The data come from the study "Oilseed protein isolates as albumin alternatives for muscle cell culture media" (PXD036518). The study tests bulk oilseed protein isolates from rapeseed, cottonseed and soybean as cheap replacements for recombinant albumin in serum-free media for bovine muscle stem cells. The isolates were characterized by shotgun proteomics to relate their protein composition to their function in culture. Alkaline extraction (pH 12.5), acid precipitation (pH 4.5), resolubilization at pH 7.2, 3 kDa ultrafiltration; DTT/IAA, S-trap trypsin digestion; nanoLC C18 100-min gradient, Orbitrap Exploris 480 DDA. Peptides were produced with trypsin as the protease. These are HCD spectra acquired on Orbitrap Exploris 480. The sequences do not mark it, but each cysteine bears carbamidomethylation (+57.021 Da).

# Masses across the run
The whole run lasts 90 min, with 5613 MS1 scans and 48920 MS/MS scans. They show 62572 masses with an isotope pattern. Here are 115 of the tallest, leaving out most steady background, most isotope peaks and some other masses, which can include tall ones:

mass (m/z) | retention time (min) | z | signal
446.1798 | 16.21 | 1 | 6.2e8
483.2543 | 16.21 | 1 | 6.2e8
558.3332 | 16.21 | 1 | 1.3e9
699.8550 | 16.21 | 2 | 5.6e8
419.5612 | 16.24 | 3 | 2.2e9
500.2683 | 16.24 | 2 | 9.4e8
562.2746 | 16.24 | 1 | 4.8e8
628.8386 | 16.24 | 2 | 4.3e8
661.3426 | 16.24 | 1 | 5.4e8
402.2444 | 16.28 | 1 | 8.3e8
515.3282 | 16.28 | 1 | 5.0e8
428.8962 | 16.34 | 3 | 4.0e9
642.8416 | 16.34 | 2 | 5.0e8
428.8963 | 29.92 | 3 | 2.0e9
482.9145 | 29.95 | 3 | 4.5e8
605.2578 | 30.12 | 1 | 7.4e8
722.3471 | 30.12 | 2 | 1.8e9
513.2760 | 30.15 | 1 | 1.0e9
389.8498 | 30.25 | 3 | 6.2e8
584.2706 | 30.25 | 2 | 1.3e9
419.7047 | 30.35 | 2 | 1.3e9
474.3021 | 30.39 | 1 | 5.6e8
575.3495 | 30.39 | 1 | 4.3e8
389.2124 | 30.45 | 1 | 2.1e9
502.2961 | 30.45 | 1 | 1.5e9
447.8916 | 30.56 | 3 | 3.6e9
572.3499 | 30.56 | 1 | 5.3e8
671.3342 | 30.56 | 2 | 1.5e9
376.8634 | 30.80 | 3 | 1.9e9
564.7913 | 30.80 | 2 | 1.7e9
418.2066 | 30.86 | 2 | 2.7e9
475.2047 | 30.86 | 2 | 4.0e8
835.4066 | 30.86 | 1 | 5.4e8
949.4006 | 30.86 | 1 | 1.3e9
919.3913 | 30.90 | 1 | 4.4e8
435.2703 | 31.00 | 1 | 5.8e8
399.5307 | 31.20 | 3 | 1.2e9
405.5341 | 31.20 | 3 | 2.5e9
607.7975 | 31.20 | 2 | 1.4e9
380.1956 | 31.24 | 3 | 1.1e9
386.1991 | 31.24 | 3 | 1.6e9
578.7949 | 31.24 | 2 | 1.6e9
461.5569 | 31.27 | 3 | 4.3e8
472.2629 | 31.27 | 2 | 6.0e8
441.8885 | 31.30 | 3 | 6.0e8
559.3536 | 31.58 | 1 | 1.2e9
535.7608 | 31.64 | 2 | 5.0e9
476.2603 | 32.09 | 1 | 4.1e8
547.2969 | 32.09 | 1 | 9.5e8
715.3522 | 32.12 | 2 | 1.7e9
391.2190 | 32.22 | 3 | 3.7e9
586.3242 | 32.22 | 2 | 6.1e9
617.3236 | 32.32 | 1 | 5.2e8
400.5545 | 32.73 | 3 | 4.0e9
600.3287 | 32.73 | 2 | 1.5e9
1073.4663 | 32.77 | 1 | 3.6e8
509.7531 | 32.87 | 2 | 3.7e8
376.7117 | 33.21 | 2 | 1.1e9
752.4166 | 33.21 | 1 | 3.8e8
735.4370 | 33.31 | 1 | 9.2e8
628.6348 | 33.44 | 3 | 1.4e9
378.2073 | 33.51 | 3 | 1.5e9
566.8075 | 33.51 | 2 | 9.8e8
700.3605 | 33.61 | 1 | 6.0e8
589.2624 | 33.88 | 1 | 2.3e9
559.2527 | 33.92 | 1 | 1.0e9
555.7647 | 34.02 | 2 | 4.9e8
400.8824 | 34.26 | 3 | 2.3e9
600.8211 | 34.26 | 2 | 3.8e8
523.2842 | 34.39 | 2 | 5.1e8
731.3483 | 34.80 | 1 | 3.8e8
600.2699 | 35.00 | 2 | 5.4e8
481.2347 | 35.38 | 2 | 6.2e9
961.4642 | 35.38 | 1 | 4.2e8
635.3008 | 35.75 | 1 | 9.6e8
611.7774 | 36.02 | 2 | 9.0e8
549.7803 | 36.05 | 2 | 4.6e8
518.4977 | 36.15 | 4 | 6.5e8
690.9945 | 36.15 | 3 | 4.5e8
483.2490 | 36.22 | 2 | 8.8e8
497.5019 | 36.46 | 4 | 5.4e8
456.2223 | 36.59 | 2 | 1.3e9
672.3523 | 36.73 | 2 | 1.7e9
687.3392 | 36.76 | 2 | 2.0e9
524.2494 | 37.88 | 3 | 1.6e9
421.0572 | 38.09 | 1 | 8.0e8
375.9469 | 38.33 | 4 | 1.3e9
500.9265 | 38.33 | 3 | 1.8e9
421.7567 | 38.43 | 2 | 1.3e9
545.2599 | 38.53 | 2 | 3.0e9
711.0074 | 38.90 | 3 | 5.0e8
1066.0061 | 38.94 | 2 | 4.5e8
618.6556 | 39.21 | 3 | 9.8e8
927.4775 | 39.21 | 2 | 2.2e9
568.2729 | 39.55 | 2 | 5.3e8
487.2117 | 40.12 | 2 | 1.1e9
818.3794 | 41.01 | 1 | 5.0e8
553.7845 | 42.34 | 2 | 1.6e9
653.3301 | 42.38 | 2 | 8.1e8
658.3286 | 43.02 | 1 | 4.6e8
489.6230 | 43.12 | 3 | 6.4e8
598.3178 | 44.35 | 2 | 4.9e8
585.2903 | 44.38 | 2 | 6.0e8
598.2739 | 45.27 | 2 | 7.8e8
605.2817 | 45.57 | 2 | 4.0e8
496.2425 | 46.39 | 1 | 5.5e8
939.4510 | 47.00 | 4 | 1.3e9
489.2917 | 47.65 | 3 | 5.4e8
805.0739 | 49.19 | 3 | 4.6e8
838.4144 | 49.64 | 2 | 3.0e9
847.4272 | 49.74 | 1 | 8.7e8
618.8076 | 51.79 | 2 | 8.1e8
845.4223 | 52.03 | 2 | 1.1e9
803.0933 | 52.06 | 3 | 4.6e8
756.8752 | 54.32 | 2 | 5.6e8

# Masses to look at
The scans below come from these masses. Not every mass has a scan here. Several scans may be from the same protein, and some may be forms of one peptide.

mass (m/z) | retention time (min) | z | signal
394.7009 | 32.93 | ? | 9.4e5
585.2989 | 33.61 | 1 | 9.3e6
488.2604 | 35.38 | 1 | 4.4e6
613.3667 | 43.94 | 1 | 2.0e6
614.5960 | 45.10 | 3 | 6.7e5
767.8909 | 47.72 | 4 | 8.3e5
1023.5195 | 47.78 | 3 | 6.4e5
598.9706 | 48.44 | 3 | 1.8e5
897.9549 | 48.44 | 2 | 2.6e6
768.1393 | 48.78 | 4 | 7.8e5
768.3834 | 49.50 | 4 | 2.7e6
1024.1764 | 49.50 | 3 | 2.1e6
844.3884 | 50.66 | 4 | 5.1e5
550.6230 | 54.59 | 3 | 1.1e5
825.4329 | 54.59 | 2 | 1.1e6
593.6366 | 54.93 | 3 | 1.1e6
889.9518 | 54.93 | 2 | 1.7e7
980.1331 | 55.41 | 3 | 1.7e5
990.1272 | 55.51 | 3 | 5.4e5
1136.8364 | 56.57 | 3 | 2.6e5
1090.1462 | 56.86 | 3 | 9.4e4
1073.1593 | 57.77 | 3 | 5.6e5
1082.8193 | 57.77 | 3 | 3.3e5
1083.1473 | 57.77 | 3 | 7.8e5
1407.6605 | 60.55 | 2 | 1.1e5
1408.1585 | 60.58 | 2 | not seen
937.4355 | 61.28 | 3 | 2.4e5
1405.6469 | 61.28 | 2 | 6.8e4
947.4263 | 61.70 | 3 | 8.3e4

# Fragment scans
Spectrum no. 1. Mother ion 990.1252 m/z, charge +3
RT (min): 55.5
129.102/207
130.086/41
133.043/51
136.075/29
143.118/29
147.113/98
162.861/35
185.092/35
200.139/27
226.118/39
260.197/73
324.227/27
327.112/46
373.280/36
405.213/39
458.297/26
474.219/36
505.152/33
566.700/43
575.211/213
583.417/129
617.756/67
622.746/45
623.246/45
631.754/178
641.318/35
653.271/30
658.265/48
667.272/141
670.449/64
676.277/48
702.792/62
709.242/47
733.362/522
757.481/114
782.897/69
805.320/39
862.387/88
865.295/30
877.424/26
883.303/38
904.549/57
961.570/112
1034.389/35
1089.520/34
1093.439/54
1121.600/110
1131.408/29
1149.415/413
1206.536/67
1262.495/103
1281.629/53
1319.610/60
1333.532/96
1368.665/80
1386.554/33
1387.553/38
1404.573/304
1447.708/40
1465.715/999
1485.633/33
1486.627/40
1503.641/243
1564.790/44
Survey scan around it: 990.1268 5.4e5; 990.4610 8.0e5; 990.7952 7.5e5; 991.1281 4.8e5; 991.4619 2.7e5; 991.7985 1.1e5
Call: KTDESDENDDLAAVPSCCGFSSPLLIK
Certainty: almost certain
Peaks accounted for: 147.113 (y1) | 260.197 (y2) | 373.280 (y3) | 583.417 (y5) | 670.449 (y6) | 757.481 (y7) | 904.549 (y8) | 961.570 (y9) | 1121.600 (y10) | 1281.629 (y11) | 641.318 (y11^2) | 1368.665 (y12) | 1465.715 (y13) | 733.362 (y13^2) | 1564.790 (y14) | 782.897 (y14^2) | 474.219 (b4) | 676.277 (b6) | 805.320 (b7) | 1034.389 (b9) | 1149.415 (b10) | 575.211 (b10^2) | 1262.495 (b11) | 631.754 (b11^2) | 1333.532 (b12) | 667.272 (b12^2) | 1404.573 (b13) | 702.792 (b13^2) | 1503.641 (b14) | 129.102 (y1-H2O) | 130.086 (y1-NH3) | 1447.708 (y13-H2O) | 658.265 (b6-H2O) | 1131.408 (b10-H2O) | 566.700 (b10-NH3^2) | 622.746 (b11-H2O^2) | 623.246 (b11-NH3^2) | 1386.554 (b13-H2O) | 1387.553 (b13-NH3) | 1485.633 (b14-H2O) | 1486.627 (b14-NH3) | 185.092 (internal-PS) | 324.227 (internal-PLL) | 505.152 (internal-PSCC) | 709.242 (internal-PSCCGF) | 133.043 (Imm-C(cam))

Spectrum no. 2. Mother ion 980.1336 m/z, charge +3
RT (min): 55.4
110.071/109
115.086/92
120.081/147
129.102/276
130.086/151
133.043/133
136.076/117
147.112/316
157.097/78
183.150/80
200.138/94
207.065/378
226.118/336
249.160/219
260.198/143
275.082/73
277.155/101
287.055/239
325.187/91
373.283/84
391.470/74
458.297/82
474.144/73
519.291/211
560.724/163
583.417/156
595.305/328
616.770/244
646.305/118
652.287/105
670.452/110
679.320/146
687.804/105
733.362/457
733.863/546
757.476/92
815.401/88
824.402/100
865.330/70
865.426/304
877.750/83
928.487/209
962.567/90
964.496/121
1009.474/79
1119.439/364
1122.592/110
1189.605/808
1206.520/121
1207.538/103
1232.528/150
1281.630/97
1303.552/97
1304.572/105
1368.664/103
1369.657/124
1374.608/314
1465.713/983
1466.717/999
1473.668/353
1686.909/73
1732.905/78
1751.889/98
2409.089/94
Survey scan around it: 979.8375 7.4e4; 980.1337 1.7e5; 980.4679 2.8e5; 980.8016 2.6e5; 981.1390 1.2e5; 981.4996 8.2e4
Call: KSDESVENDDLAAVPSCCGFSSPLLIK
Certainty: almost certain
Peaks accounted for: 147.112 (y1) | 260.198 (y2) | 373.283 (y3) | 583.417 (y5) | 670.452 (y6) | 757.476 (y7) | 1281.630 (y11) | 1368.664 (y12) | 1465.713 (y13) | 733.362 (y13^2) | 646.305 (b6) | 1119.439 (b10) | 1232.528 (b11) | 616.770 (b11^2) | 1303.552 (b12) | 652.287 (b12^2) | 1374.608 (b13) | 687.804 (b13^2) | 1473.668 (b14) | 129.102 (y1-H2O) | 130.086 (y1-NH3) | 474.144 (internal-ENDD) | 120.081 (Imm-F) | 133.043 (Imm-C(cam)) | 733.863 (y13^2 M+1) | 1369.657 (y12 M+1) | 1466.717 (y13 M+1)

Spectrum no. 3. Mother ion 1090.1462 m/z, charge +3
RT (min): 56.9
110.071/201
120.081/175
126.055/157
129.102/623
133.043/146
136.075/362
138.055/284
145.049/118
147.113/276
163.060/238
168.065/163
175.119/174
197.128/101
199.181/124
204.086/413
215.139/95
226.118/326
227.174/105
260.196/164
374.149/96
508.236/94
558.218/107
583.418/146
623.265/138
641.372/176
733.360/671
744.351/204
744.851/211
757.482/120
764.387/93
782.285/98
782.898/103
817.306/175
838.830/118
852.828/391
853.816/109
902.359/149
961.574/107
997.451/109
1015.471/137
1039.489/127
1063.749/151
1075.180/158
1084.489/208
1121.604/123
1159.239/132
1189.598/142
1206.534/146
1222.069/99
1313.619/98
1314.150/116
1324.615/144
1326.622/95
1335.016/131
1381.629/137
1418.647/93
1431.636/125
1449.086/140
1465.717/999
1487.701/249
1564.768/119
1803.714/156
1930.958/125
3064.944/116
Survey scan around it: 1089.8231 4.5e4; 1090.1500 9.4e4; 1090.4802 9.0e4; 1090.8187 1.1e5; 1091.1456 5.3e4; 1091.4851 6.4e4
Call: YDKTDESDENDDLAAVPSCCGFSSPLLIK + a sodium ion in place of a proton (+21.982 Da) (site open)
Certainty: about even
Peaks accounted for: 147.113 (y1) | 260.196 (y2) | 583.418 (y5) | 757.482 (y7) | 961.574 (y9) | 1121.604 (y10) | 1465.717 (y13) | 733.360 (y13^2) | 1564.768 (y14) | 782.898 (y14^2) | 1431.636 (y26^2) | 997.451 (y27^3) | 508.236 (b4) | 623.265 (b5) | 817.306 (b14^2) | 852.828 (b15^2) | 1803.714 (b16) | 902.359 (b16^2) | 129.102 (y1-H2O) | 197.128 (internal-VP) | 199.181 (internal-LL-CO) | 227.174 (internal-LL) | 120.081 (Imm-F) | 133.043 (Imm-C(cam)) | 136.075 (Imm-Y)

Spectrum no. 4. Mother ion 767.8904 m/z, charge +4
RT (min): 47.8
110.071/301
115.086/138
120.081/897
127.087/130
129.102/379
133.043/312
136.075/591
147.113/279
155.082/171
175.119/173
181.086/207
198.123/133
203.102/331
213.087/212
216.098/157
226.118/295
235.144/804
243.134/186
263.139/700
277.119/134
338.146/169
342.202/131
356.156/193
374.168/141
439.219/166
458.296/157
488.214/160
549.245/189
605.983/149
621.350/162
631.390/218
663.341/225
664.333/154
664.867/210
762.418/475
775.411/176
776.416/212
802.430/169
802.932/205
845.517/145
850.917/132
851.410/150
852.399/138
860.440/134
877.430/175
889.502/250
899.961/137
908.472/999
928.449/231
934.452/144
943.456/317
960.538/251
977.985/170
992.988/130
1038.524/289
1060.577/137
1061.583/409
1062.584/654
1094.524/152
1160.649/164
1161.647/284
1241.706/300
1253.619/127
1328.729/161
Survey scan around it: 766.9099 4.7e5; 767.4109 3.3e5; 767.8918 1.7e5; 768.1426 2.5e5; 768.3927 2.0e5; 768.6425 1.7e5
Call: KATTFNVFESQPDFQSPNGQTITINRK
Certainty: highly likely
Peaks accounted for: 147.113 (y1) | 631.390 (y5) | 845.517 (y7) | 1241.706 (y11) | 621.350 (y11^2) | 1328.729 (y12) | 664.867 (y12^2) | 802.430 (y14^2) | 908.472 (y16^2) | 605.983 (y16^3) | 663.341 (b6) | 762.418 (b7) | 1038.524 (b9) | 1253.619 (b11) | 129.102 (y1-H2O) | 899.961 (y16-NH3^2) | 356.156 (internal-SPNG) | 488.214 (internal-QPDF) | 120.081 (Imm-F) | 802.932 (y14^2 M+1)

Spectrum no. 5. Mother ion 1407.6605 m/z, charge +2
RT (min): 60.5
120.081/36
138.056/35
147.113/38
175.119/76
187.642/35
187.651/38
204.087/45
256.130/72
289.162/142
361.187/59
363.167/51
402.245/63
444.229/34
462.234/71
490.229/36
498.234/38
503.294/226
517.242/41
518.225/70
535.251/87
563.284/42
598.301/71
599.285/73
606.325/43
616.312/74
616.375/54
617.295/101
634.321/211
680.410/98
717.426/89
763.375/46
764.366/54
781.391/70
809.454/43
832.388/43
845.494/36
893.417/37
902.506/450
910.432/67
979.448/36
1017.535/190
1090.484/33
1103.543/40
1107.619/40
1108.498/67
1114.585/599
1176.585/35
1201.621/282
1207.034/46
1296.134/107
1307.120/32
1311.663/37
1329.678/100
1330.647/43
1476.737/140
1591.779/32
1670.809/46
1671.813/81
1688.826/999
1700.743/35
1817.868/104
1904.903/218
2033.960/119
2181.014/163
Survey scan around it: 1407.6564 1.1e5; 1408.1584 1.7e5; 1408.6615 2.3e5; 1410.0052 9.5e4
Call: ATTFNVFESQ(deam)PDFQSPN(deam)GQTITINR
Certainty: almost certain
Peaks accounted for: 175.119 (y1) | 289.162 (y2) | 402.245 (y3) | 503.294 (y4) | 616.375 (y5) | 717.426 (y6) | 902.506 (y8) | 1017.535 (y9) | 1114.585 (y10) | 1201.621 (y11) | 1329.678 (y12) | 1476.737 (y13) | 1591.779 (y14) | 1688.826 (y15) | 1817.868 (y16) | 1904.903 (y17) | 2033.960 (y18) | 2181.014 (y19) | 535.251 (b5) | 634.321 (b6) | 781.391 (b7) | 910.432 (b8) | 1700.743 (b15) | 1311.663 (y12-H2O) | 1670.809 (y15-H2O) | 1671.813 (y15-NH3) | 256.130 (b3-H2O) | 517.242 (b5-H2O) | 518.225 (b5-NH3) | 616.312 (b6-H2O) | 617.295 (b6-NH3) | 763.375 (b7-H2O) | 764.366 (b7-NH3) | 979.448 (b9-H2O) | 1108.498 (b10-H2O) | 606.325 (a6) | 361.187 (internal-FNV) | 363.167 (internal-TFN) | 462.234 (internal-TFNV) | 490.229 (internal-NVFE) | 120.081 (Imm-F)

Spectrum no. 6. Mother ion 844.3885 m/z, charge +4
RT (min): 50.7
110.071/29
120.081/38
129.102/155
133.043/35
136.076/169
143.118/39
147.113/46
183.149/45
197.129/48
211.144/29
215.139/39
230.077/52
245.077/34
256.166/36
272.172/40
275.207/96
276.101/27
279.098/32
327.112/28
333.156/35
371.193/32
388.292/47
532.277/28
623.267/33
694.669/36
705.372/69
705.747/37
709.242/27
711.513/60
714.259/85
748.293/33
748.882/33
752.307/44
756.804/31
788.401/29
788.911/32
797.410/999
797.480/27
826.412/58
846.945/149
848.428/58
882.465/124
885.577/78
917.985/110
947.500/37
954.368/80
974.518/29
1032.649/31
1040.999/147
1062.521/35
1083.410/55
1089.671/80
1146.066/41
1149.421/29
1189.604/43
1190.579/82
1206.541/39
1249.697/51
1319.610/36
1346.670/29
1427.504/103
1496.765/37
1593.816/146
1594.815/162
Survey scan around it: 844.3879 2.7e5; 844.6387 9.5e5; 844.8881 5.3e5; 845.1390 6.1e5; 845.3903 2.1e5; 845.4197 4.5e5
Call: YDKTDESDENDDLAAVPSCCGFSSPLLIKK
Certainty: almost certain
Peaks accounted for: 147.113 (y1) | 275.207 (y2) | 388.292 (y3) | 711.513 (y6) | 885.577 (y8) | 1032.649 (y9) | 1089.671 (y10) | 1249.697 (y11) | 705.372 (y12^2) | 1496.765 (y13) | 748.882 (y13^2) | 1593.816 (y14) | 797.410 (y14^2) | 846.945 (y15^2) | 882.465 (y16^2) | 917.985 (y17^2) | 974.518 (y18^2) | 279.098 (b2) | 623.267 (b5) | 752.307 (b6) | 954.368 (b8) | 1083.410 (b9) | 1427.504 (b12) | 714.259 (b12^2) | 129.102 (y1-H2O) | 788.401 (y14-H2O^2) | 705.747 (b12-NH3^2) | 183.149 (internal-PL-CO) | 197.129 (internal-VP) | 211.144 (internal-PL) | 230.077 (internal-ND) | 245.077 (internal-DE) | 256.166 (internal-LAA) | 371.193 (internal-DLAA) | 709.242 (internal-PSCCGF) | 120.081 (Imm-F) | 133.043 (Imm-C(cam)) | 136.076 (Imm-Y) | 1594.815 (y14 M+1)

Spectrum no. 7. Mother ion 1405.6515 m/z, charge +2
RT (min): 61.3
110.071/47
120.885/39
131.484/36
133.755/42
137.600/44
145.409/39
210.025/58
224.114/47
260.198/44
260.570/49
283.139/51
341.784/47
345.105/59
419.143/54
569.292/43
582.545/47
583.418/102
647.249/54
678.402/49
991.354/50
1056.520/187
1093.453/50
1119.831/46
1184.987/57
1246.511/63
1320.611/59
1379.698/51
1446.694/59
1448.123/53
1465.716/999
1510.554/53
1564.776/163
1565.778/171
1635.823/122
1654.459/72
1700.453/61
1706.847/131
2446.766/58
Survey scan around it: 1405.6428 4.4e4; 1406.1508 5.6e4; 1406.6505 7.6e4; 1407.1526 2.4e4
Compared with scan 2, this peptide measures about 128.09 Da lighter. Recurring here: scan 2's y2, y5 and y13. Moved by the same mass: scan 2's b10 to 991.354 (b9 here), b13 to 1246.511 (b12 here).
Call: SDESVENDDLAAVPSCCGFSSPLLIK
Certainty: highly likely
Peaks accounted for: 260.198 (y2) | 583.418 (y5) | 1465.716 (y13) | 1564.776 (y14) | 1635.823 (y15) | 1706.847 (y16) | 419.143 (b4) | 647.249 (b6) | 991.354 (b9) | 1246.511 (b12) | 345.105 (internal-NDD) | 1565.778 (y14 M+1)

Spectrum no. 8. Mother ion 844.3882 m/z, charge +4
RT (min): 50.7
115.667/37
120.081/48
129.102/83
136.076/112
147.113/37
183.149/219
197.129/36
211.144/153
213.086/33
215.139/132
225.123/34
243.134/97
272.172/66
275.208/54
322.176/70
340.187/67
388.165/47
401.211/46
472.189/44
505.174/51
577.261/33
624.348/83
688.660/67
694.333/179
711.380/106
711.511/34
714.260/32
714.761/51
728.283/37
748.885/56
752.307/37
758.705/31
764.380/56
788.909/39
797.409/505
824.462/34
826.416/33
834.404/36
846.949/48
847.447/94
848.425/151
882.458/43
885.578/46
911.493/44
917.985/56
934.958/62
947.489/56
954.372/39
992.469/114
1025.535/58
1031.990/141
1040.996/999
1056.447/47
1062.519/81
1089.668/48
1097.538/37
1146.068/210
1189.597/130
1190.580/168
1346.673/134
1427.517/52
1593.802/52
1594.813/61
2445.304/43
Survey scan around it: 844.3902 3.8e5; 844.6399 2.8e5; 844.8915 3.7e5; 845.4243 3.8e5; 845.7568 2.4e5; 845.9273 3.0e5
The same precursor as scan 6 and at about the same time. Recurring here: scan 6's y8, y10, y13^2, y14, y14^2, y15^2, y16^2 and y17^2.
Call: YDKTDESDENDDLAAVPSCCGFSSPLLIKK
Certainty: highly likely
Peaks accounted for: 147.113 (y1) | 275.208 (y2) | 711.511 (y6) | 885.578 (y8) | 1089.668 (y10) | 748.885 (y13^2) | 1593.802 (y14) | 797.409 (y14^2) | 846.949 (y15^2) | 882.458 (y16^2) | 917.985 (y17^2) | 752.307 (b6) | 954.372 (b8) | 1427.517 (b12) | 714.260 (b12^2) | 129.102 (y1-H2O) | 788.909 (y14-NH3^2) | 120.081 (Imm-F) | 136.076 (Imm-Y) | 714.761 (b12^2 M+1) | 847.447 (y15^2 M+1) | 1594.813 (y14 M+1)

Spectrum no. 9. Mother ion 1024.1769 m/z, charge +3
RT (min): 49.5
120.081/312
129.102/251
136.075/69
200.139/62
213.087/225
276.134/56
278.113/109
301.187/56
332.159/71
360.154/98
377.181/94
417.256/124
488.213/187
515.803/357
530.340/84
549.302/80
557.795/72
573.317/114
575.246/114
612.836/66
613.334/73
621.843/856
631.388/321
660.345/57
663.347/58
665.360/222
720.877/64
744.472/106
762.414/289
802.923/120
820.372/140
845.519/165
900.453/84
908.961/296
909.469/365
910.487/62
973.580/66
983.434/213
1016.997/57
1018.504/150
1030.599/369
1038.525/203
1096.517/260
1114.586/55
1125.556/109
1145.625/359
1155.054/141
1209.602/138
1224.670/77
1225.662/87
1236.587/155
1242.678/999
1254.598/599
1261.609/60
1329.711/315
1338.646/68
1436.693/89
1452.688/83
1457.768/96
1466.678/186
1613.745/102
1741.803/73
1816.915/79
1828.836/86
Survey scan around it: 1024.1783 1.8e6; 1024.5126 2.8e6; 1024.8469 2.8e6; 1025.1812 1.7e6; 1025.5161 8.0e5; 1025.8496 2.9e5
Against scan 4, this peptide measures about 1.98 Da heavier. Shared peaks include scan 4's b6, b7, b9, y5 and y7.
Call: KATTFNVFESQ(deam)PDFQSPN(deam)GQTITINRK
Certainty: almost certain
Peaks accounted for: 417.256 (y3) | 530.340 (y4) | 631.388 (y5) | 744.472 (y6) | 845.519 (y7) | 973.580 (y8) | 1030.599 (y9) | 515.803 (y9^2) | 1145.625 (y10) | 573.317 (y10^2) | 1242.678 (y11) | 621.843 (y11^2) | 1329.711 (y12) | 665.360 (y12^2) | 1457.768 (y13) | 802.923 (y14^2) | 1816.915 (y16) | 908.961 (y16^2) | 1016.997 (y18^2) | 1155.054 (y20^2) | 1261.609 (y22^2) | 200.139 (b2) | 301.187 (b3) | 549.302 (b5) | 663.347 (b6) | 762.414 (b7) | 1038.525 (b9) | 1125.556 (b10) | 1254.598 (b11) | 1466.678 (b13) | 1613.745 (b14) | 1741.803 (b15) | 1828.836 (b16) | 129.102 (y1-H2O) | 1224.670 (y11-H2O) | 1225.662 (y11-NH3) | 612.836 (y11-H2O^2) | 613.334 (y11-NH3^2) | 720.877 (y13-NH3^2) | 900.453 (y16-NH3^2) | 1236.587 (b11-H2O) | 1018.504 (precursor-NH3^3) | 213.087 (internal-PD) | 276.134 (internal-FQ) | 360.154 (internal-PDF) | 488.213 (internal-PDFQ) | 575.246 (internal-PDFQS) | 120.081 (Imm-F) | 909.469 (y16^2 M+1)

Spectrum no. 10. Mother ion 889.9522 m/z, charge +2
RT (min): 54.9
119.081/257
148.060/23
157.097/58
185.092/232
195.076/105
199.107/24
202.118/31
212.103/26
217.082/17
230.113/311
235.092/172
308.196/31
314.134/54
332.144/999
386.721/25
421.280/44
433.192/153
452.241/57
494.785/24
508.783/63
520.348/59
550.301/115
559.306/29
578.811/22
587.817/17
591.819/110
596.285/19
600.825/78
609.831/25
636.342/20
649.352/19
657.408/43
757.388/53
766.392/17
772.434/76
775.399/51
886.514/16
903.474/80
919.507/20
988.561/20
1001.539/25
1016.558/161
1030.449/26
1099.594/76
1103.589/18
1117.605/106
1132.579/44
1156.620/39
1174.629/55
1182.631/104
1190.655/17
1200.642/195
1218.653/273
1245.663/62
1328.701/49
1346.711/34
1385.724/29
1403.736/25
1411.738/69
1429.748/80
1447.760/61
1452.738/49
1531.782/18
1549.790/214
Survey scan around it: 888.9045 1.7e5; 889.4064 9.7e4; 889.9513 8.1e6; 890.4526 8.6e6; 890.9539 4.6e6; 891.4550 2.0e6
Call: TQPPLIVHDMLTTPSE
Certainty: almost certain
Peaks accounted for: 148.060 (y1) | 235.092 (y2) | 332.144 (y3) | 433.192 (y4) | 1030.449 (y9) | 1452.738 (y13) | 1549.790 (y14) | 775.399 (y14^2) | 230.113 (b2) | 886.514 (b8) | 1001.539 (b9) | 1132.579 (b10) | 1245.663 (b11) | 1346.711 (b12) | 1447.760 (b13) | 217.082 (y2-H2O) | 314.134 (y3-H2O) | 1531.782 (y14-H2O) | 766.392 (y14-H2O^2) | 212.103 (b2-H2O) | 1328.701 (b12-H2O) | 1429.748 (b13-H2O) | 202.118 (a2) | 157.097 (internal-PS-CO) | 185.092 (internal-PS) | 199.107 (internal-TP) | 308.196 (internal-PPL) | 421.280 (internal-PPLI) | 520.348 (internal-PPLIV) | 657.408 (internal-PPLIVH)

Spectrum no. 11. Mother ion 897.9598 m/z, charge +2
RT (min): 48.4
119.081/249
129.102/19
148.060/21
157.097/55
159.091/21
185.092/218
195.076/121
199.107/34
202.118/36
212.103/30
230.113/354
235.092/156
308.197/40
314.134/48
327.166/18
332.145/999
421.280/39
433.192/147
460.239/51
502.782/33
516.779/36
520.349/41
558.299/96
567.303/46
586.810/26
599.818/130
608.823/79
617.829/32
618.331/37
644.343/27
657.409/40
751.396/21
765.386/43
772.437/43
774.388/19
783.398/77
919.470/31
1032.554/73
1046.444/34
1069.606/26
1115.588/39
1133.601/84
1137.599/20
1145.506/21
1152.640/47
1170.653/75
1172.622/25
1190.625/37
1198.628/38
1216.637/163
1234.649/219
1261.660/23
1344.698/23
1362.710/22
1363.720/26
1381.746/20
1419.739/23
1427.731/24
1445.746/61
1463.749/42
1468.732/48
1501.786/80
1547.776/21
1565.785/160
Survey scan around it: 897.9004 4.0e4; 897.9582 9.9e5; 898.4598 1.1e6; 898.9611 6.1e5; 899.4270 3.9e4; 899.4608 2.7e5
Against scan 10, this peptide measures about 16.02 Da heavier. Shared peaks include scan 10's b2, y1, y2, y3 and y4. Shifted by that mass: scan 10's b11 to 1261.660, b12 to 1362.710, b13 to 1463.749, y9 to 1046.444, y13 to 1468.732.
Call: TQPPLIVHDM(ox)LTTPSE
Certainty: highly likely
Peaks accounted for: 148.060 (y1) | 235.092 (y2) | 332.145 (y3) | 433.192 (y4) | 1046.444 (y9) | 1145.506 (y10) | 1468.732 (y13) | 1565.785 (y14) | 783.398 (y14^2) | 230.113 (b2) | 327.166 (b3) | 1261.660 (b11) | 1362.710 (b12) | 1463.749 (b13) | 314.134 (y3-H2O) | 1501.786 (y14-CH4SO) | 1547.776 (y14-H2O) | 751.396 (y14-CH4SO^2) | 774.388 (y14-H2O^2) | 212.103 (b2-H2O) | 1344.698 (b12-H2O) | 1445.746 (b13-H2O) | 202.118 (a2) | 157.097 (internal-PS-CO) | 185.092 (internal-PS) | 199.107 (internal-TP) | 308.197 (internal-PPL) | 421.280 (internal-PPLI) | 520.349 (internal-PPLIV) | 657.409 (internal-PPLIVH) | 1363.720 (b12 M+1)

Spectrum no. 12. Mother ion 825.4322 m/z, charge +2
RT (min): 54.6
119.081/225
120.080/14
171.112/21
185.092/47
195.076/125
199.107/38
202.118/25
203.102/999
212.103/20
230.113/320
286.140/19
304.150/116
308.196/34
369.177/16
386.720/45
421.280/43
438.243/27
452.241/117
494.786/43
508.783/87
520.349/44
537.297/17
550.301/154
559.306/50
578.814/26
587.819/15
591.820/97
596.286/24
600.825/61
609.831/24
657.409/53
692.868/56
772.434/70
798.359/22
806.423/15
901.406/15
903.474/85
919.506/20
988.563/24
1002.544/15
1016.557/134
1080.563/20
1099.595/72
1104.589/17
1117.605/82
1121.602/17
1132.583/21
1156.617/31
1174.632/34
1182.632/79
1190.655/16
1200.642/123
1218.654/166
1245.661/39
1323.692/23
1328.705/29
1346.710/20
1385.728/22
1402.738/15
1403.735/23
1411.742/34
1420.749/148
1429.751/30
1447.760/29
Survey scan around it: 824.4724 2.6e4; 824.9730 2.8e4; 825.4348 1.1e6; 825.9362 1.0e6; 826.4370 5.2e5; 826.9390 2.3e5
Compared with scan 10, the neutral mass is about 129.04 Da lighter. The peaks in common include that scan's b2, b10, b11, b12 and b13. Shifted by that mass: scan 10's y3 to 203.102 (y2 here), y4 to 304.150 (y3 here), y9 to 901.406 (y8 here), y13 to 1323.692 (y12 here), y14 to 1420.749 (y13 here).
Call: TQPPLIVHDMLTTPS
Certainty: almost certain
Peaks accounted for: 203.102 (y2) | 304.150 (y3) | 901.406 (y8) | 1323.692 (y12) | 1420.749 (y13) | 230.113 (b2) | 537.297 (b5) | 1132.583 (b10) | 1245.661 (b11) | 1346.710 (b12) | 1447.760 (b13) | 185.092 (y2-H2O) | 286.140 (y3-H2O) | 1402.738 (y13-H2O) | 212.103 (b2-H2O) | 1328.705 (b12-H2O) | 1429.751 (b13-H2O) | 202.118 (a2) | 1104.589 (a10) | 171.112 (internal-TP-CO) | 199.107 (internal-TP) | 308.196 (internal-PPL) | 421.280 (internal-PPLI) | 520.349 (internal-PPLIV) | 657.409 (internal-PPLIVH) | 1403.735 (y13-H2O M+1)

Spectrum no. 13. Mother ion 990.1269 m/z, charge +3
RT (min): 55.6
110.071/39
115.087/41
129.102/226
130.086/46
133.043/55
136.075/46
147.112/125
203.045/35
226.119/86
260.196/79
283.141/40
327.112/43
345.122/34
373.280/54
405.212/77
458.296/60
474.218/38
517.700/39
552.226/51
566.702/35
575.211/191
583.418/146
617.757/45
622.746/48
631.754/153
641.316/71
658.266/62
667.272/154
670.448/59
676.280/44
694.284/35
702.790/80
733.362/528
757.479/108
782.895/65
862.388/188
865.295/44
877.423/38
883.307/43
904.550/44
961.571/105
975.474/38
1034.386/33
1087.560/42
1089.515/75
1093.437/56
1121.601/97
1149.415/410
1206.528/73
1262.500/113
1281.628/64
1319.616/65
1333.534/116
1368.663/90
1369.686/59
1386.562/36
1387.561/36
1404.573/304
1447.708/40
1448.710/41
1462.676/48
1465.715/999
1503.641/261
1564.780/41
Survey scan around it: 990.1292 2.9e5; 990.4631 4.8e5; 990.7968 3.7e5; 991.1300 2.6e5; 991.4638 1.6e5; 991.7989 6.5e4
Same precursor as scan 1 and at about the same time. Recurring here: scan 1's y10, y11, y11^2, y12, y13, y13^2, y14 and y14^2.
Call: KTDESDENDDLAAVPSCCGFSSPLLIK
Certainty: almost certain
Peaks accounted for: 147.112 (y1) | 260.196 (y2) | 373.280 (y3) | 583.418 (y5) | 670.448 (y6) | 757.479 (y7) | 904.550 (y8) | 961.571 (y9) | 1121.601 (y10) | 1281.628 (y11) | 641.316 (y11^2) | 1368.663 (y12) | 1465.715 (y13) | 733.362 (y13^2) | 1564.780 (y14) | 782.895 (y14^2) | 474.218 (b4) | 676.280 (b6) | 1034.386 (b9) | 517.700 (b9^2) | 1149.415 (b10) | 575.211 (b10^2) | 1262.500 (b11) | 631.754 (b11^2) | 1333.534 (b12) | 667.272 (b12^2) | 1404.573 (b13) | 702.790 (b13^2) | 1503.641 (b14) | 129.102 (y1-H2O) | 130.086 (y1-NH3) | 1447.708 (y13-H2O) | 658.266 (b6-H2O) | 566.702 (b10-NH3^2) | 622.746 (b11-H2O^2) | 1386.562 (b13-H2O) | 694.284 (b13-NH3^2) | 327.112 (internal-PSC-H2O) | 345.122 (internal-PSC) | 133.043 (Imm-C(cam)) | 1387.561 (b13-H2O M+1) | 1448.710 (y13-H2O M+1)

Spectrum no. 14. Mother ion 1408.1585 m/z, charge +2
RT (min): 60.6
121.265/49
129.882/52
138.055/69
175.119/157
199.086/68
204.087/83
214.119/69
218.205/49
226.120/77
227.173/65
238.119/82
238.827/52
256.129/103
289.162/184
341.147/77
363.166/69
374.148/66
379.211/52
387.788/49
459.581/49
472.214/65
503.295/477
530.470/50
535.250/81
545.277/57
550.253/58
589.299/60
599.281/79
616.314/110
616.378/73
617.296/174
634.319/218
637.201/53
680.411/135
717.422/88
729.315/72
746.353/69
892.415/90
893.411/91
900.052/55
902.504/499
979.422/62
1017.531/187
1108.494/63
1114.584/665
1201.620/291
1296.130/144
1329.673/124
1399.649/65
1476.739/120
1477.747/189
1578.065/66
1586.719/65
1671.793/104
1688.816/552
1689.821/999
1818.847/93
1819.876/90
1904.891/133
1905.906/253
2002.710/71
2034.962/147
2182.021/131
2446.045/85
Call: ATTFNVFESEPDFQSPN(deam)GQTITINR selected as M+1
Certainty: about even
Peaks accounted for: 175.119 (y1) | 289.162 (y2) | 503.295 (y4) | 616.378 (y5) | 717.422 (y6) | 902.504 (y8) | 1017.531 (y9) | 1114.584 (y10) | 1201.620 (y11) | 1329.673 (y12) | 1476.739 (y13) | 1688.816 (y15) | 1904.891 (y17) | 535.250 (b5) | 634.319 (b6) | 1671.793 (y15-NH3) | 256.129 (b3-H2O) | 616.314 (b6-H2O) | 617.296 (b6-NH3) | 892.415 (b8-H2O) | 893.411 (b8-NH3) | 1108.494 (b10-H2O) | 214.119 (internal-NV) | 363.166 (internal-TFN) | 1477.747 (y13 M+1) | 1689.821 (y15 M+1) | 1905.906 (y17 M+1)

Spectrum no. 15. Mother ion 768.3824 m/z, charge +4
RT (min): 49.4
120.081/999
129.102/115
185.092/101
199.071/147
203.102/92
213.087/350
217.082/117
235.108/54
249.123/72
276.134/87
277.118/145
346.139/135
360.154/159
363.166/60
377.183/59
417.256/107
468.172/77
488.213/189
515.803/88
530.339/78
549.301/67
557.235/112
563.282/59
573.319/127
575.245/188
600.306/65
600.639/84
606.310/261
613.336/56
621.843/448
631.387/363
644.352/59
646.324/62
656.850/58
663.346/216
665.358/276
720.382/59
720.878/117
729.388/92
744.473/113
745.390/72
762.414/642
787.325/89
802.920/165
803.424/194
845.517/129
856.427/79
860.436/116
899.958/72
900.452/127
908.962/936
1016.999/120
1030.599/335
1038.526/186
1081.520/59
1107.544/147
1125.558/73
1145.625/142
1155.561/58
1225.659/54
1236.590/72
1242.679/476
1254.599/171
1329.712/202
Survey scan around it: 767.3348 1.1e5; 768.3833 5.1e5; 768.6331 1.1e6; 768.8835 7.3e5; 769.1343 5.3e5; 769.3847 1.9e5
The same neutral mass as scan 9, at another charge and at about the same time. The peaks in common include scan 9's y10^2, y11, y11^2, y12, y12^2, y14^2, y16^2 and y18^2.
Call: KATTFNVFESQ(deam)PDFQSPN(deam)GQTITINRK
Certainty: almost certain
Peaks accounted for: 417.256 (y3) | 530.339 (y4) | 631.387 (y5) | 744.473 (y6) | 845.517 (y7) | 1030.599 (y9) | 515.803 (y9^2) | 1145.625 (y10) | 573.319 (y10^2) | 1242.679 (y11) | 621.843 (y11^2) | 1329.712 (y12) | 665.358 (y12^2) | 729.388 (y13^2) | 802.920 (y14^2) | 860.436 (y15^2) | 908.962 (y16^2) | 606.310 (y16^3) | 1016.999 (y18^2) | 1081.520 (y19^2) | 549.301 (b5) | 663.346 (b6) | 762.414 (b7) | 1038.526 (b9) | 1125.558 (b10) | 563.282 (b10^2) | 1254.599 (b11) | 129.102 (y1-H2O) | 1225.659 (y11-NH3) | 656.850 (y12-NH3^2) | 720.382 (y13-H2O^2) | 720.878 (y13-NH3^2) | 899.958 (y16-H2O^2) | 900.452 (y16-NH3^2) | 646.324 (b6-NH3) | 745.390 (b7-NH3) | 1107.544 (b10-H2O) | 1236.590 (b11-H2O) | 185.092 (internal-SP) | 199.071 (internal-ES-H2O) | 203.102 (internal-TT) | 213.087 (internal-PD) | 217.082 (internal-ES) | 249.123 (internal-TF) | 276.134 (internal-FQ) | 277.118 (internal-FE) | 360.154 (internal-PDF) | 363.166 (internal-TFN) | 488.213 (internal-PDFQ) | 575.245 (internal-PDFQS) | 120.081 (Imm-F) | 803.424 (y14^2 M+1)

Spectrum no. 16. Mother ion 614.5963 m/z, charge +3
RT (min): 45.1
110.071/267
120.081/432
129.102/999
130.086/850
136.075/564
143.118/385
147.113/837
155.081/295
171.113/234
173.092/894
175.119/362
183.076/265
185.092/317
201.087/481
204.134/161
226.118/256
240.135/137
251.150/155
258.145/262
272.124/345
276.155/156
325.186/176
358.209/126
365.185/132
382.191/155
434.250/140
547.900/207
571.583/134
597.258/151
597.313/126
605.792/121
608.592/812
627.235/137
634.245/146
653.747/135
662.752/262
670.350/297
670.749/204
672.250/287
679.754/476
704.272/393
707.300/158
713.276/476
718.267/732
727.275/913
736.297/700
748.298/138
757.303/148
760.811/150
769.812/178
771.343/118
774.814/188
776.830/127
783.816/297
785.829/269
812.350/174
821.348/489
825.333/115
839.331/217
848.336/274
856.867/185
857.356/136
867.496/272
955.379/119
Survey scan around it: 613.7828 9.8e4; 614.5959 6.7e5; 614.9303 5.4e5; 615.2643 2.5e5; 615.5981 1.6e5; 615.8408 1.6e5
Call: EAAVLGCPACAEGELEK with a calcium ion in place of two protons (+37.947 Da) (unlocalised)
Certainty: about even
Peaks accounted for: 147.113 (y1) | 276.155 (y2) | 679.754 (y12^2) | 736.297 (y13^2) | 785.829 (y14^2) | 821.348 (y15^2) | 547.900 (y15^3) | 856.867 (y16^2) | 571.583 (y16^3) | 201.087 (b2) | 272.124 (b3) | 129.102 (y1-H2O) | 130.086 (y1-NH3) | 258.145 (y2-H2O) | 670.749 (y12-H2O^2) | 776.830 (y14-H2O^2) | 812.350 (y15-H2O^2) | 183.076 (b2-H2O) | 173.092 (a2) | 608.592 (precursor-H2O^3)

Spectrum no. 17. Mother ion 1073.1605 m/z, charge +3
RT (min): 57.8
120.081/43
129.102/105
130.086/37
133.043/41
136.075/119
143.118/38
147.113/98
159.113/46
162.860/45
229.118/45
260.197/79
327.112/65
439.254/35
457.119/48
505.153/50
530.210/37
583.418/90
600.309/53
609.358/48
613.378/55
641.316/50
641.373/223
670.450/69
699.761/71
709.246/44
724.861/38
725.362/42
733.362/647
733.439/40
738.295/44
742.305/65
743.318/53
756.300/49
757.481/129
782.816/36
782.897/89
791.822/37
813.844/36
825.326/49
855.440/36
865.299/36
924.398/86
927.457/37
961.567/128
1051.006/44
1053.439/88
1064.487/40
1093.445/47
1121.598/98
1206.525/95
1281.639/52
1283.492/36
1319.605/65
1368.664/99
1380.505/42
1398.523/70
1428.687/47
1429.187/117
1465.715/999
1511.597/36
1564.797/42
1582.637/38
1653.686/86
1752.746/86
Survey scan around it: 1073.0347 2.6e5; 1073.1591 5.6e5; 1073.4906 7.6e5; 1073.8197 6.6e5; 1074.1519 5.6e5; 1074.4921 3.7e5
Compared with scan 2, the neutral mass is about 279.08 Da heavier. Shared peaks include that scan's y2, y5, y6, y7, y11, y12, y13 and y13^2. Shifted by that mass, divided by the ion's charge: that scan's b10 to 1398.523 (b12 here), b11 to 1511.597 (b13 here), b11^2 to 756.300 (b13^2 here), b12 to 1582.637 (b14 here), b12^2 to 791.822 (b14^2 here).
Call: YDKSDESVEN(deam)DDLAAVPSCCGFSSPLLIK
Certainty: highly likely
Peaks accounted for: 147.113 (y1) | 260.197 (y2) | 583.418 (y5) | 670.450 (y6) | 757.481 (y7) | 961.567 (y9) | 1121.598 (y10) | 1281.639 (y11) | 641.316 (y11^2) | 1368.664 (y12) | 1465.715 (y13) | 733.362 (y13^2) | 1564.797 (y14) | 782.897 (y14^2) | 738.295 (b6) | 825.326 (b7) | 924.398 (b8) | 1053.439 (b9) | 1283.492 (b11) | 1398.523 (b12) | 699.761 (b12^2) | 1511.597 (b13) | 756.300 (b13^2) | 1582.637 (b14) | 791.822 (b14^2) | 1653.686 (b15) | 1752.746 (b16) | 129.102 (y1-H2O) | 130.086 (y1-NH3) | 1380.505 (b12-H2O) | 782.816 (b14-H2O^2) | 229.118 (internal-VE) | 505.153 (internal-PSCC) | 709.246 (internal-PSCCGF) | 120.081 (Imm-F) | 133.043 (Imm-C(cam)) | 136.075 (Imm-Y)

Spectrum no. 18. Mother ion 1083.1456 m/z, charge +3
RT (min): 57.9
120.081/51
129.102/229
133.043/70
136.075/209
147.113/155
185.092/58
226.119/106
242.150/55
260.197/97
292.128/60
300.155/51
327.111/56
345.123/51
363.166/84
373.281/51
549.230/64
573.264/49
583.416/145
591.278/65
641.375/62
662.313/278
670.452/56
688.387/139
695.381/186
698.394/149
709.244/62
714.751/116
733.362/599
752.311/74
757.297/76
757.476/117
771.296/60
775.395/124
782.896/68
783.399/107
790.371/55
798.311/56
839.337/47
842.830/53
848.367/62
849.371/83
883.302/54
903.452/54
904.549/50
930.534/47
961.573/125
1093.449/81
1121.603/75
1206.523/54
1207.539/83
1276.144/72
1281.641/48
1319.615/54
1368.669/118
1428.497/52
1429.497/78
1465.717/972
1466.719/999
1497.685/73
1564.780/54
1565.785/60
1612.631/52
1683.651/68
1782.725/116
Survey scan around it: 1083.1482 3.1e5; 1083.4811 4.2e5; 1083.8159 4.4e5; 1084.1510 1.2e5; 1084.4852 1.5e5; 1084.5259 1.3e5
Against scan 13, the neutral mass is about 279.06 Da heavier. The peaks in common include that scan's y9, y10, y11, y12, y13, y13^2, y14 and y14^2. Moved by the same mass, divided by the ion's charge: that scan's b10 to 1428.497 (b12 here), b10^2 to 714.751 (b12^2 here), b11^2 to 771.296 (b13^2 here), b13 to 1683.651 (b15 here), b14 to 1782.725 (b16 here).
Call: YDKTDESDEN(deam)DDLAAVPSCCGFSSPLLIK
Certainty: highly likely
Peaks accounted for: 147.113 (y1) | 260.197 (y2) | 373.281 (y3) | 583.416 (y5) | 670.452 (y6) | 757.476 (y7) | 904.549 (y8) | 961.573 (y9) | 1121.603 (y10) | 1281.641 (y11) | 1368.669 (y12) | 1465.717 (y13) | 733.362 (y13^2) | 1564.780 (y14) | 782.896 (y14^2) | 752.311 (b6) | 839.337 (b7) | 1428.497 (b12) | 714.751 (b12^2) | 771.296 (b13^2) | 1612.631 (b14) | 1683.651 (b15) | 1782.725 (b16) | 129.102 (y1-H2O) | 185.092 (internal-PS) | 242.150 (internal-AAV) | 292.128 (internal-GFS) | 300.155 (internal-DLA) | 327.111 (internal-PSC-H2O) | 345.123 (internal-PSC) | 709.244 (internal-PSCCGF) | 120.081 (Imm-F) | 133.043 (Imm-C(cam)) | 136.075 (Imm-Y) | 783.399 (y14^2 M+1) | 1429.497 (b12 M+1) | 1466.719 (y13 M+1) | 1565.785 (y14 M+1)

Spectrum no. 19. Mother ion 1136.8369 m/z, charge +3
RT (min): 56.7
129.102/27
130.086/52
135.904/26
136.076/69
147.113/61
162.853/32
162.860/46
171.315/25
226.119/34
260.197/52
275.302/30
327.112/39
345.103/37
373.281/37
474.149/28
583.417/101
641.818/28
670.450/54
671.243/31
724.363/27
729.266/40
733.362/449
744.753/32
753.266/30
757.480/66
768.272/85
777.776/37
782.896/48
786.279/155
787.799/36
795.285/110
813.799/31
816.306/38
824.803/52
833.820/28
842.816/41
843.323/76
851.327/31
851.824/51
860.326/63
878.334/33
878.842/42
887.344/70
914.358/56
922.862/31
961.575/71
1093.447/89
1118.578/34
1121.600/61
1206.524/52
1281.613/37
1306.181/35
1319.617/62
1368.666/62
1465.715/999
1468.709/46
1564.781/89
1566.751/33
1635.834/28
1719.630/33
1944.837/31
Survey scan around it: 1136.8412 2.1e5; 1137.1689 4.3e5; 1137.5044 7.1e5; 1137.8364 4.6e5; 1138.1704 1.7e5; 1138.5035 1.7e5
Compared with scan 18, the neutral mass is about 161.07 Da heavier. Shared peaks include that scan's y7, y9, y10, y12, y13, y13^2, y14 and y14^2. Moved by the same mass, divided by the ion's charge: that scan's b12^2 to 795.285, b13^2 to 851.824.
Call: YDK(hex)TDESDENDDLAAVPSCCGFSSPLLIK
Certainty: more likely than not
Peaks accounted for: 147.113 (y1) | 260.197 (y2) | 373.281 (y3) | 583.417 (y5) | 670.450 (y6) | 757.480 (y7) | 961.575 (y9) | 1121.600 (y10) | 1368.666 (y12) | 1465.715 (y13) | 733.362 (y13^2) | 1564.781 (y14) | 782.896 (y14^2) | 1635.834 (y15) | 914.358 (b6) | 795.285 (b12^2) | 851.824 (b13^2) | 887.344 (b14^2) | 922.862 (b15^2) | 129.102 (y1-H2O) | 130.086 (y1-NH3) | 724.363 (y13-H2O^2) | 786.279 (b12-H2O^2) | 842.816 (b13-H2O^2) | 878.334 (b14-H2O^2) | 345.103 (internal-NDD) | 474.149 (internal-DEND) | 136.076 (Imm-Y) | 843.323 (b13-H2O^2 M+1) | 878.842 (b14-H2O^2 M+1)

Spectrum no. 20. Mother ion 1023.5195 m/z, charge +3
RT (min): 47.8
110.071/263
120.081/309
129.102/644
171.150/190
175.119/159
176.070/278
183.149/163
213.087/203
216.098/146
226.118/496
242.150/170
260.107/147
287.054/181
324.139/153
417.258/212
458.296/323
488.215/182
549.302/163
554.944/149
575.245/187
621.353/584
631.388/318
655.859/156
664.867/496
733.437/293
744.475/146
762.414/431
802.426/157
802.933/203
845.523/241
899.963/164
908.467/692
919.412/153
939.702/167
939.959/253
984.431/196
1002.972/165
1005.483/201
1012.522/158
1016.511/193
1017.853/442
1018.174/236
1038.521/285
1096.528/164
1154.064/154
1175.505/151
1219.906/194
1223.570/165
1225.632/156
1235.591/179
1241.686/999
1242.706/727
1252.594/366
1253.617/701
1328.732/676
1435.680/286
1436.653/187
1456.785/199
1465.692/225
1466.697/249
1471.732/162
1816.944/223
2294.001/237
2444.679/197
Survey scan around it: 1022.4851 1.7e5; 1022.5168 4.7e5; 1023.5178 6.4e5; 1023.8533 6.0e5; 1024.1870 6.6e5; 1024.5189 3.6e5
The same neutral mass as scan 4, in a different charge state and at about the same time. The peaks in common include scan 4's y5, y7, y11, y11^2, y12, y12^2, y14^2 and y16^2.
Call: KATTFNVFESQPDFQSPNGQTITINRK
Certainty: highly likely
Peaks accounted for: 417.258 (y3) | 631.388 (y5) | 744.475 (y6) | 845.523 (y7) | 1241.686 (y11) | 621.353 (y11^2) | 1328.732 (y12) | 664.867 (y12^2) | 1456.785 (y13) | 802.426 (y14^2) | 908.467 (y16^2) | 1154.064 (y20^2) | 549.302 (b5) | 762.414 (b7) | 1038.521 (b9) | 1253.617 (b11) | 1465.692 (b13) | 129.102 (y1-H2O) | 655.859 (y12-H2O^2) | 899.963 (y16-NH3^2) | 1235.591 (b11-H2O) | 1017.853 (precursor-NH3^3) | 213.087 (internal-PD) | 216.098 (internal-SQ) | 226.118 (internal-QP) | 488.215 (internal-QPDF) | 575.245 (internal-PDFQS) | 120.081 (Imm-F) | 802.933 (y14^2 M+1) | 1466.697 (b13 M+1)

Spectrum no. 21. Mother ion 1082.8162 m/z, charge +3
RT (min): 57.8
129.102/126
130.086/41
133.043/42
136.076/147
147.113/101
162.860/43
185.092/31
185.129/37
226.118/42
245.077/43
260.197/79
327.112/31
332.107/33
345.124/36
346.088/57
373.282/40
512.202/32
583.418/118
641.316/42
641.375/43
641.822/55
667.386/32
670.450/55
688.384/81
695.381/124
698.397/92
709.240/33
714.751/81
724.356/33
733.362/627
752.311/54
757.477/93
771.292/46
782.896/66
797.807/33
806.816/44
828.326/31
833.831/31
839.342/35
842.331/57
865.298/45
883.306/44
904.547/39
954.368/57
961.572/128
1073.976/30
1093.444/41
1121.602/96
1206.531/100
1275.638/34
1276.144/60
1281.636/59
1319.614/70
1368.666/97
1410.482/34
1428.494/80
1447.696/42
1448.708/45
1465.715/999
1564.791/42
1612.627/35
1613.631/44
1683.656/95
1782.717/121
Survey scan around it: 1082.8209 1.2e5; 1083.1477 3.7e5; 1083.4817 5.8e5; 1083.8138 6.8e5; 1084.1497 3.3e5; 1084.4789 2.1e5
Compared with scan 18, the neutral mass is about 0.99 Da lighter. Recurring here: scan 18's y9, y10, y11, y12, y13, y13^2, y14 and y14^2.
Call: YDKTDESDENDDLAAVPSCCGFSSPLLIK
Certainty: almost certain
Peaks accounted for: 147.113 (y1) | 260.197 (y2) | 373.282 (y3) | 583.418 (y5) | 670.450 (y6) | 757.477 (y7) | 904.547 (y8) | 961.572 (y9) | 1121.602 (y10) | 1281.636 (y11) | 641.316 (y11^2) | 1368.666 (y12) | 1465.715 (y13) | 733.362 (y13^2) | 1564.791 (y14) | 782.896 (y14^2) | 752.311 (b6) | 839.342 (b7) | 954.368 (b8) | 129.102 (y1-H2O) | 130.086 (y1-NH3) | 1447.696 (y13-H2O) | 724.356 (y13-H2O^2) | 1410.482 (b12-NH3) | 797.807 (b14-NH3^2) | 185.092 (internal-PS) | 185.129 (internal-LA) | 245.077 (internal-DE) | 327.112 (internal-PSC-H2O) | 332.107 (internal-DES) | 345.124 (internal-PSC) | 709.240 (internal-PSCCGF) | 133.043 (Imm-C(cam)) | 136.076 (Imm-Y) | 641.822 (y11^2 M+1) | 1448.708 (y13-H2O M+1)

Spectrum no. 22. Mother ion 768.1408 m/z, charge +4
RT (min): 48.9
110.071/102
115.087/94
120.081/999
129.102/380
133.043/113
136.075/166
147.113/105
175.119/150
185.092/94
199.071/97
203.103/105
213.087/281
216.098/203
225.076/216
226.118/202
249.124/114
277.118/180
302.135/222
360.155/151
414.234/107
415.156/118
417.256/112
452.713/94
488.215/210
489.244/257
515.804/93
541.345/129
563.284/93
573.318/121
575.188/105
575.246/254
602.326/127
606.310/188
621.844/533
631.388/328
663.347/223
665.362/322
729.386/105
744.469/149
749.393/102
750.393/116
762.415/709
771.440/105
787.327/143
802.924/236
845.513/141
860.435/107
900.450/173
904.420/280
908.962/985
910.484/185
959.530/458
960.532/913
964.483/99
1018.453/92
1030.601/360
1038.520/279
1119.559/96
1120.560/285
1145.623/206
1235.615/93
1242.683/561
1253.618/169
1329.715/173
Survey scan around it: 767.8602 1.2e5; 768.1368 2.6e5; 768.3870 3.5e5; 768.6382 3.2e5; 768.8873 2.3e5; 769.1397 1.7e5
Call: KATTFNVFESQPDFQSPNGQTITINRK selected as M+1
Certainty: more likely than not
Runners-up: KATTFNVFESEPDFQSPNGQTITINRK - less likely
The evidence is split between these peptides.
Peaks accounted for (top candidate): 147.113 (y1) | 417.256 (y3) | 631.388 (y5) | 744.469 (y6) | 845.513 (y7) | 1030.601 (y9) | 515.804 (y9^2) | 663.347 (b6) | 762.415 (b7) | 1038.520 (b9) | 563.284 (b10^2) | 1253.618 (b11) | 129.102 (y1-H2O) | 1235.615 (b11-H2O) | 360.155 (internal-PDF) | 488.215 (internal-QPDF) | 575.246 (internal-PDFQS) | 120.081 (Imm-F)

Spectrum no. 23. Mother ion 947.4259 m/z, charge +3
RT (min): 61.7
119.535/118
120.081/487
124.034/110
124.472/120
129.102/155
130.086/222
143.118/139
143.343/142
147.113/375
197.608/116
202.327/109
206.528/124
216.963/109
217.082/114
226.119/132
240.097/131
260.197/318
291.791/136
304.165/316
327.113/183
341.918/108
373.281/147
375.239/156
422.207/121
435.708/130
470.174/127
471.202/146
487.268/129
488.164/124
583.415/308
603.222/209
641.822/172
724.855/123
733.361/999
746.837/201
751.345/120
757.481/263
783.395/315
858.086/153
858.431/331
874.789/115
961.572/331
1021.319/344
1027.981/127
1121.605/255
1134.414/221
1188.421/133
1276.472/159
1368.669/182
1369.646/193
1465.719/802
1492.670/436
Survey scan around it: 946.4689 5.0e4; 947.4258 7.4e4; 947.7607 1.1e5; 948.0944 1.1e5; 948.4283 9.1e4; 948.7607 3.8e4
Compared with scan 1, this peptide measures about 128.10 Da lighter. Recurring here: that scan's y3, y5, y7, y9, y10, y12, y13 and y13^2. Shifted by that mass: that scan's b10 to 1021.319 (b9 here), b11 to 1134.414 (b10 here), b13 to 1276.472 (b12 here).
Call: TDESDENDDLAAVPSCCGFSSPLLIK
Certainty: almost certain
Peaks accounted for: 147.113 (y1) | 260.197 (y2) | 373.281 (y3) | 583.415 (y5) | 757.481 (y7) | 961.572 (y9) | 1121.605 (y10) | 1368.669 (y12) | 1465.719 (y13) | 733.361 (y13^2) | 217.082 (b2) | 1021.319 (b9) | 1134.414 (b10) | 1276.472 (b12) | 129.102 (y1-H2O) | 130.086 (y1-NH3) | 724.855 (y13-NH3^2) | 1188.421 (b11-NH3) | 120.081 (Imm-F)

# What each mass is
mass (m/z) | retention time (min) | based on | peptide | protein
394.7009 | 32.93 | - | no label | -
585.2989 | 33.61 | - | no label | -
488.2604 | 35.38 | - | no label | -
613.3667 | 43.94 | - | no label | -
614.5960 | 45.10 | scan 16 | EAAVLGCPACAEGELEK + a calcium ion in place of two protons (+37.947 Da) (site open) (only a guess) | a variant or close relative of hypothetical protein (A0A078HF78), if the peptide is right
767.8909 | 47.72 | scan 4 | KATTFNVFESQPDFQSPNGQTITINRK | a variant or close relative of hypothetical protein (A0A078HF78)
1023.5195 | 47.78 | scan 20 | KATTFNVFESQPDFQSPNGQTITINRK | a variant or close relative of hypothetical protein (A0A078HF78)
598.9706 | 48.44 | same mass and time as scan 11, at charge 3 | TQPPLIVHDM(ox)LTTPSE | a variant or close relative of hypothetical protein (A0A078HF78)
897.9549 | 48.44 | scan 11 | TQPPLIVHDM(ox)LTTPSE | a variant or close relative of hypothetical protein (A0A078HF78)
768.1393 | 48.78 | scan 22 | KATTFNVFESQPDFQSPNGQTITINRK selected as M+1 (uncertain) | a variant or close relative of hypothetical protein (A0A078HF78), if the peptide is right
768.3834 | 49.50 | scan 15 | KATTFNVFESQ(deam)PDFQSPN(deam)GQTITINRK | a variant or close relative of hypothetical protein (A0A078HF78)
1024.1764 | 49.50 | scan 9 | KATTFNVFESQ(deam)PDFQSPN(deam)GQTITINRK | a variant or close relative of hypothetical protein (A0A078HF78)
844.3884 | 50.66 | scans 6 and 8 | YDKTDESDENDDLAAVPSCCGFSSPLLIKK | hypothetical protein (A0A078HF78)
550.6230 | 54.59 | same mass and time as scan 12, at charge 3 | TQPPLIVHDMLTTPS | a variant or close relative of hypothetical protein (A0A078HF78)
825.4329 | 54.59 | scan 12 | TQPPLIVHDMLTTPS | a variant or close relative of hypothetical protein (A0A078HF78)
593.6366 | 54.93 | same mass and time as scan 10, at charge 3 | TQPPLIVHDMLTTPSE | a variant or close relative of hypothetical protein (A0A078HF78)
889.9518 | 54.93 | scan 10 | TQPPLIVHDMLTTPSE | a variant or close relative of hypothetical protein (A0A078HF78)
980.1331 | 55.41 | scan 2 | KSDESVENDDLAAVPSCCGFSSPLLIK | a variant or close relative of hypothetical protein (A0A078HF78)
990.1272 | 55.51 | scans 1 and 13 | KTDESDENDDLAAVPSCCGFSSPLLIK | hypothetical protein (A0A078HF78)
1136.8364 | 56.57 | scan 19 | YDK(hex)TDESDENDDLAAVPSCCGFSSPLLIK (uncertain) | hypothetical protein (A0A078HF78), if the peptide is right
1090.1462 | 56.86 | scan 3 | YDKTDESDENDDLAAVPSCCGFSSPLLIK with a sodium ion in place of a proton (+21.982 Da); the site is not settled (only a guess) | hypothetical protein (A0A078HF78), if the peptide is right
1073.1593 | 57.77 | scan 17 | YDKSDESVEN(deam)DDLAAVPSCCGFSSPLLIK | a variant or close relative of hypothetical protein (A0A078HF78)
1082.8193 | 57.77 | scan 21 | YDKTDESDENDDLAAVPSCCGFSSPLLIK | hypothetical protein (A0A078HF78)
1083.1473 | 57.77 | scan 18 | YDKTDESDEN(deam)DDLAAVPSCCGFSSPLLIK | hypothetical protein (A0A078HF78)
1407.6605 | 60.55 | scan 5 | ATTFNVFESQ(deam)PDFQSPN(deam)GQTITINR | a variant or close relative of hypothetical protein (A0A078HF78)
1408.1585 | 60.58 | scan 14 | ATTFNVFESEPDFQSPN(deam)GQTITINR selected as M+1 (uncertain) | a variant or close relative of hypothetical protein (A0A078HF78), if the peptide is right
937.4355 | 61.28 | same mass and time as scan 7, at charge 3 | SDESVENDDLAAVPSCCGFSSPLLIK | a variant or close relative of hypothetical protein (A0A078HF78)
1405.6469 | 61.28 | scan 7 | SDESVENDDLAAVPSCCGFSSPLLIK | a variant or close relative of hypothetical protein (A0A078HF78)
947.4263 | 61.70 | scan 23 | TDESDENDDLAAVPSCCGFSSPLLIK | hypothetical protein (A0A078HF78)

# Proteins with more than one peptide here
- Scans 1, 2, 4, 5, 6, 7, 8, 9, 10, 11, 12, 13, 15, 17, 18, 20, 21 and 23: 11 peptides of hypothetical protein (BnaC03g61870D, A0A078HF78) or of its close relatives. Scans 3, 14, 16, 19 and 22 may belong here too.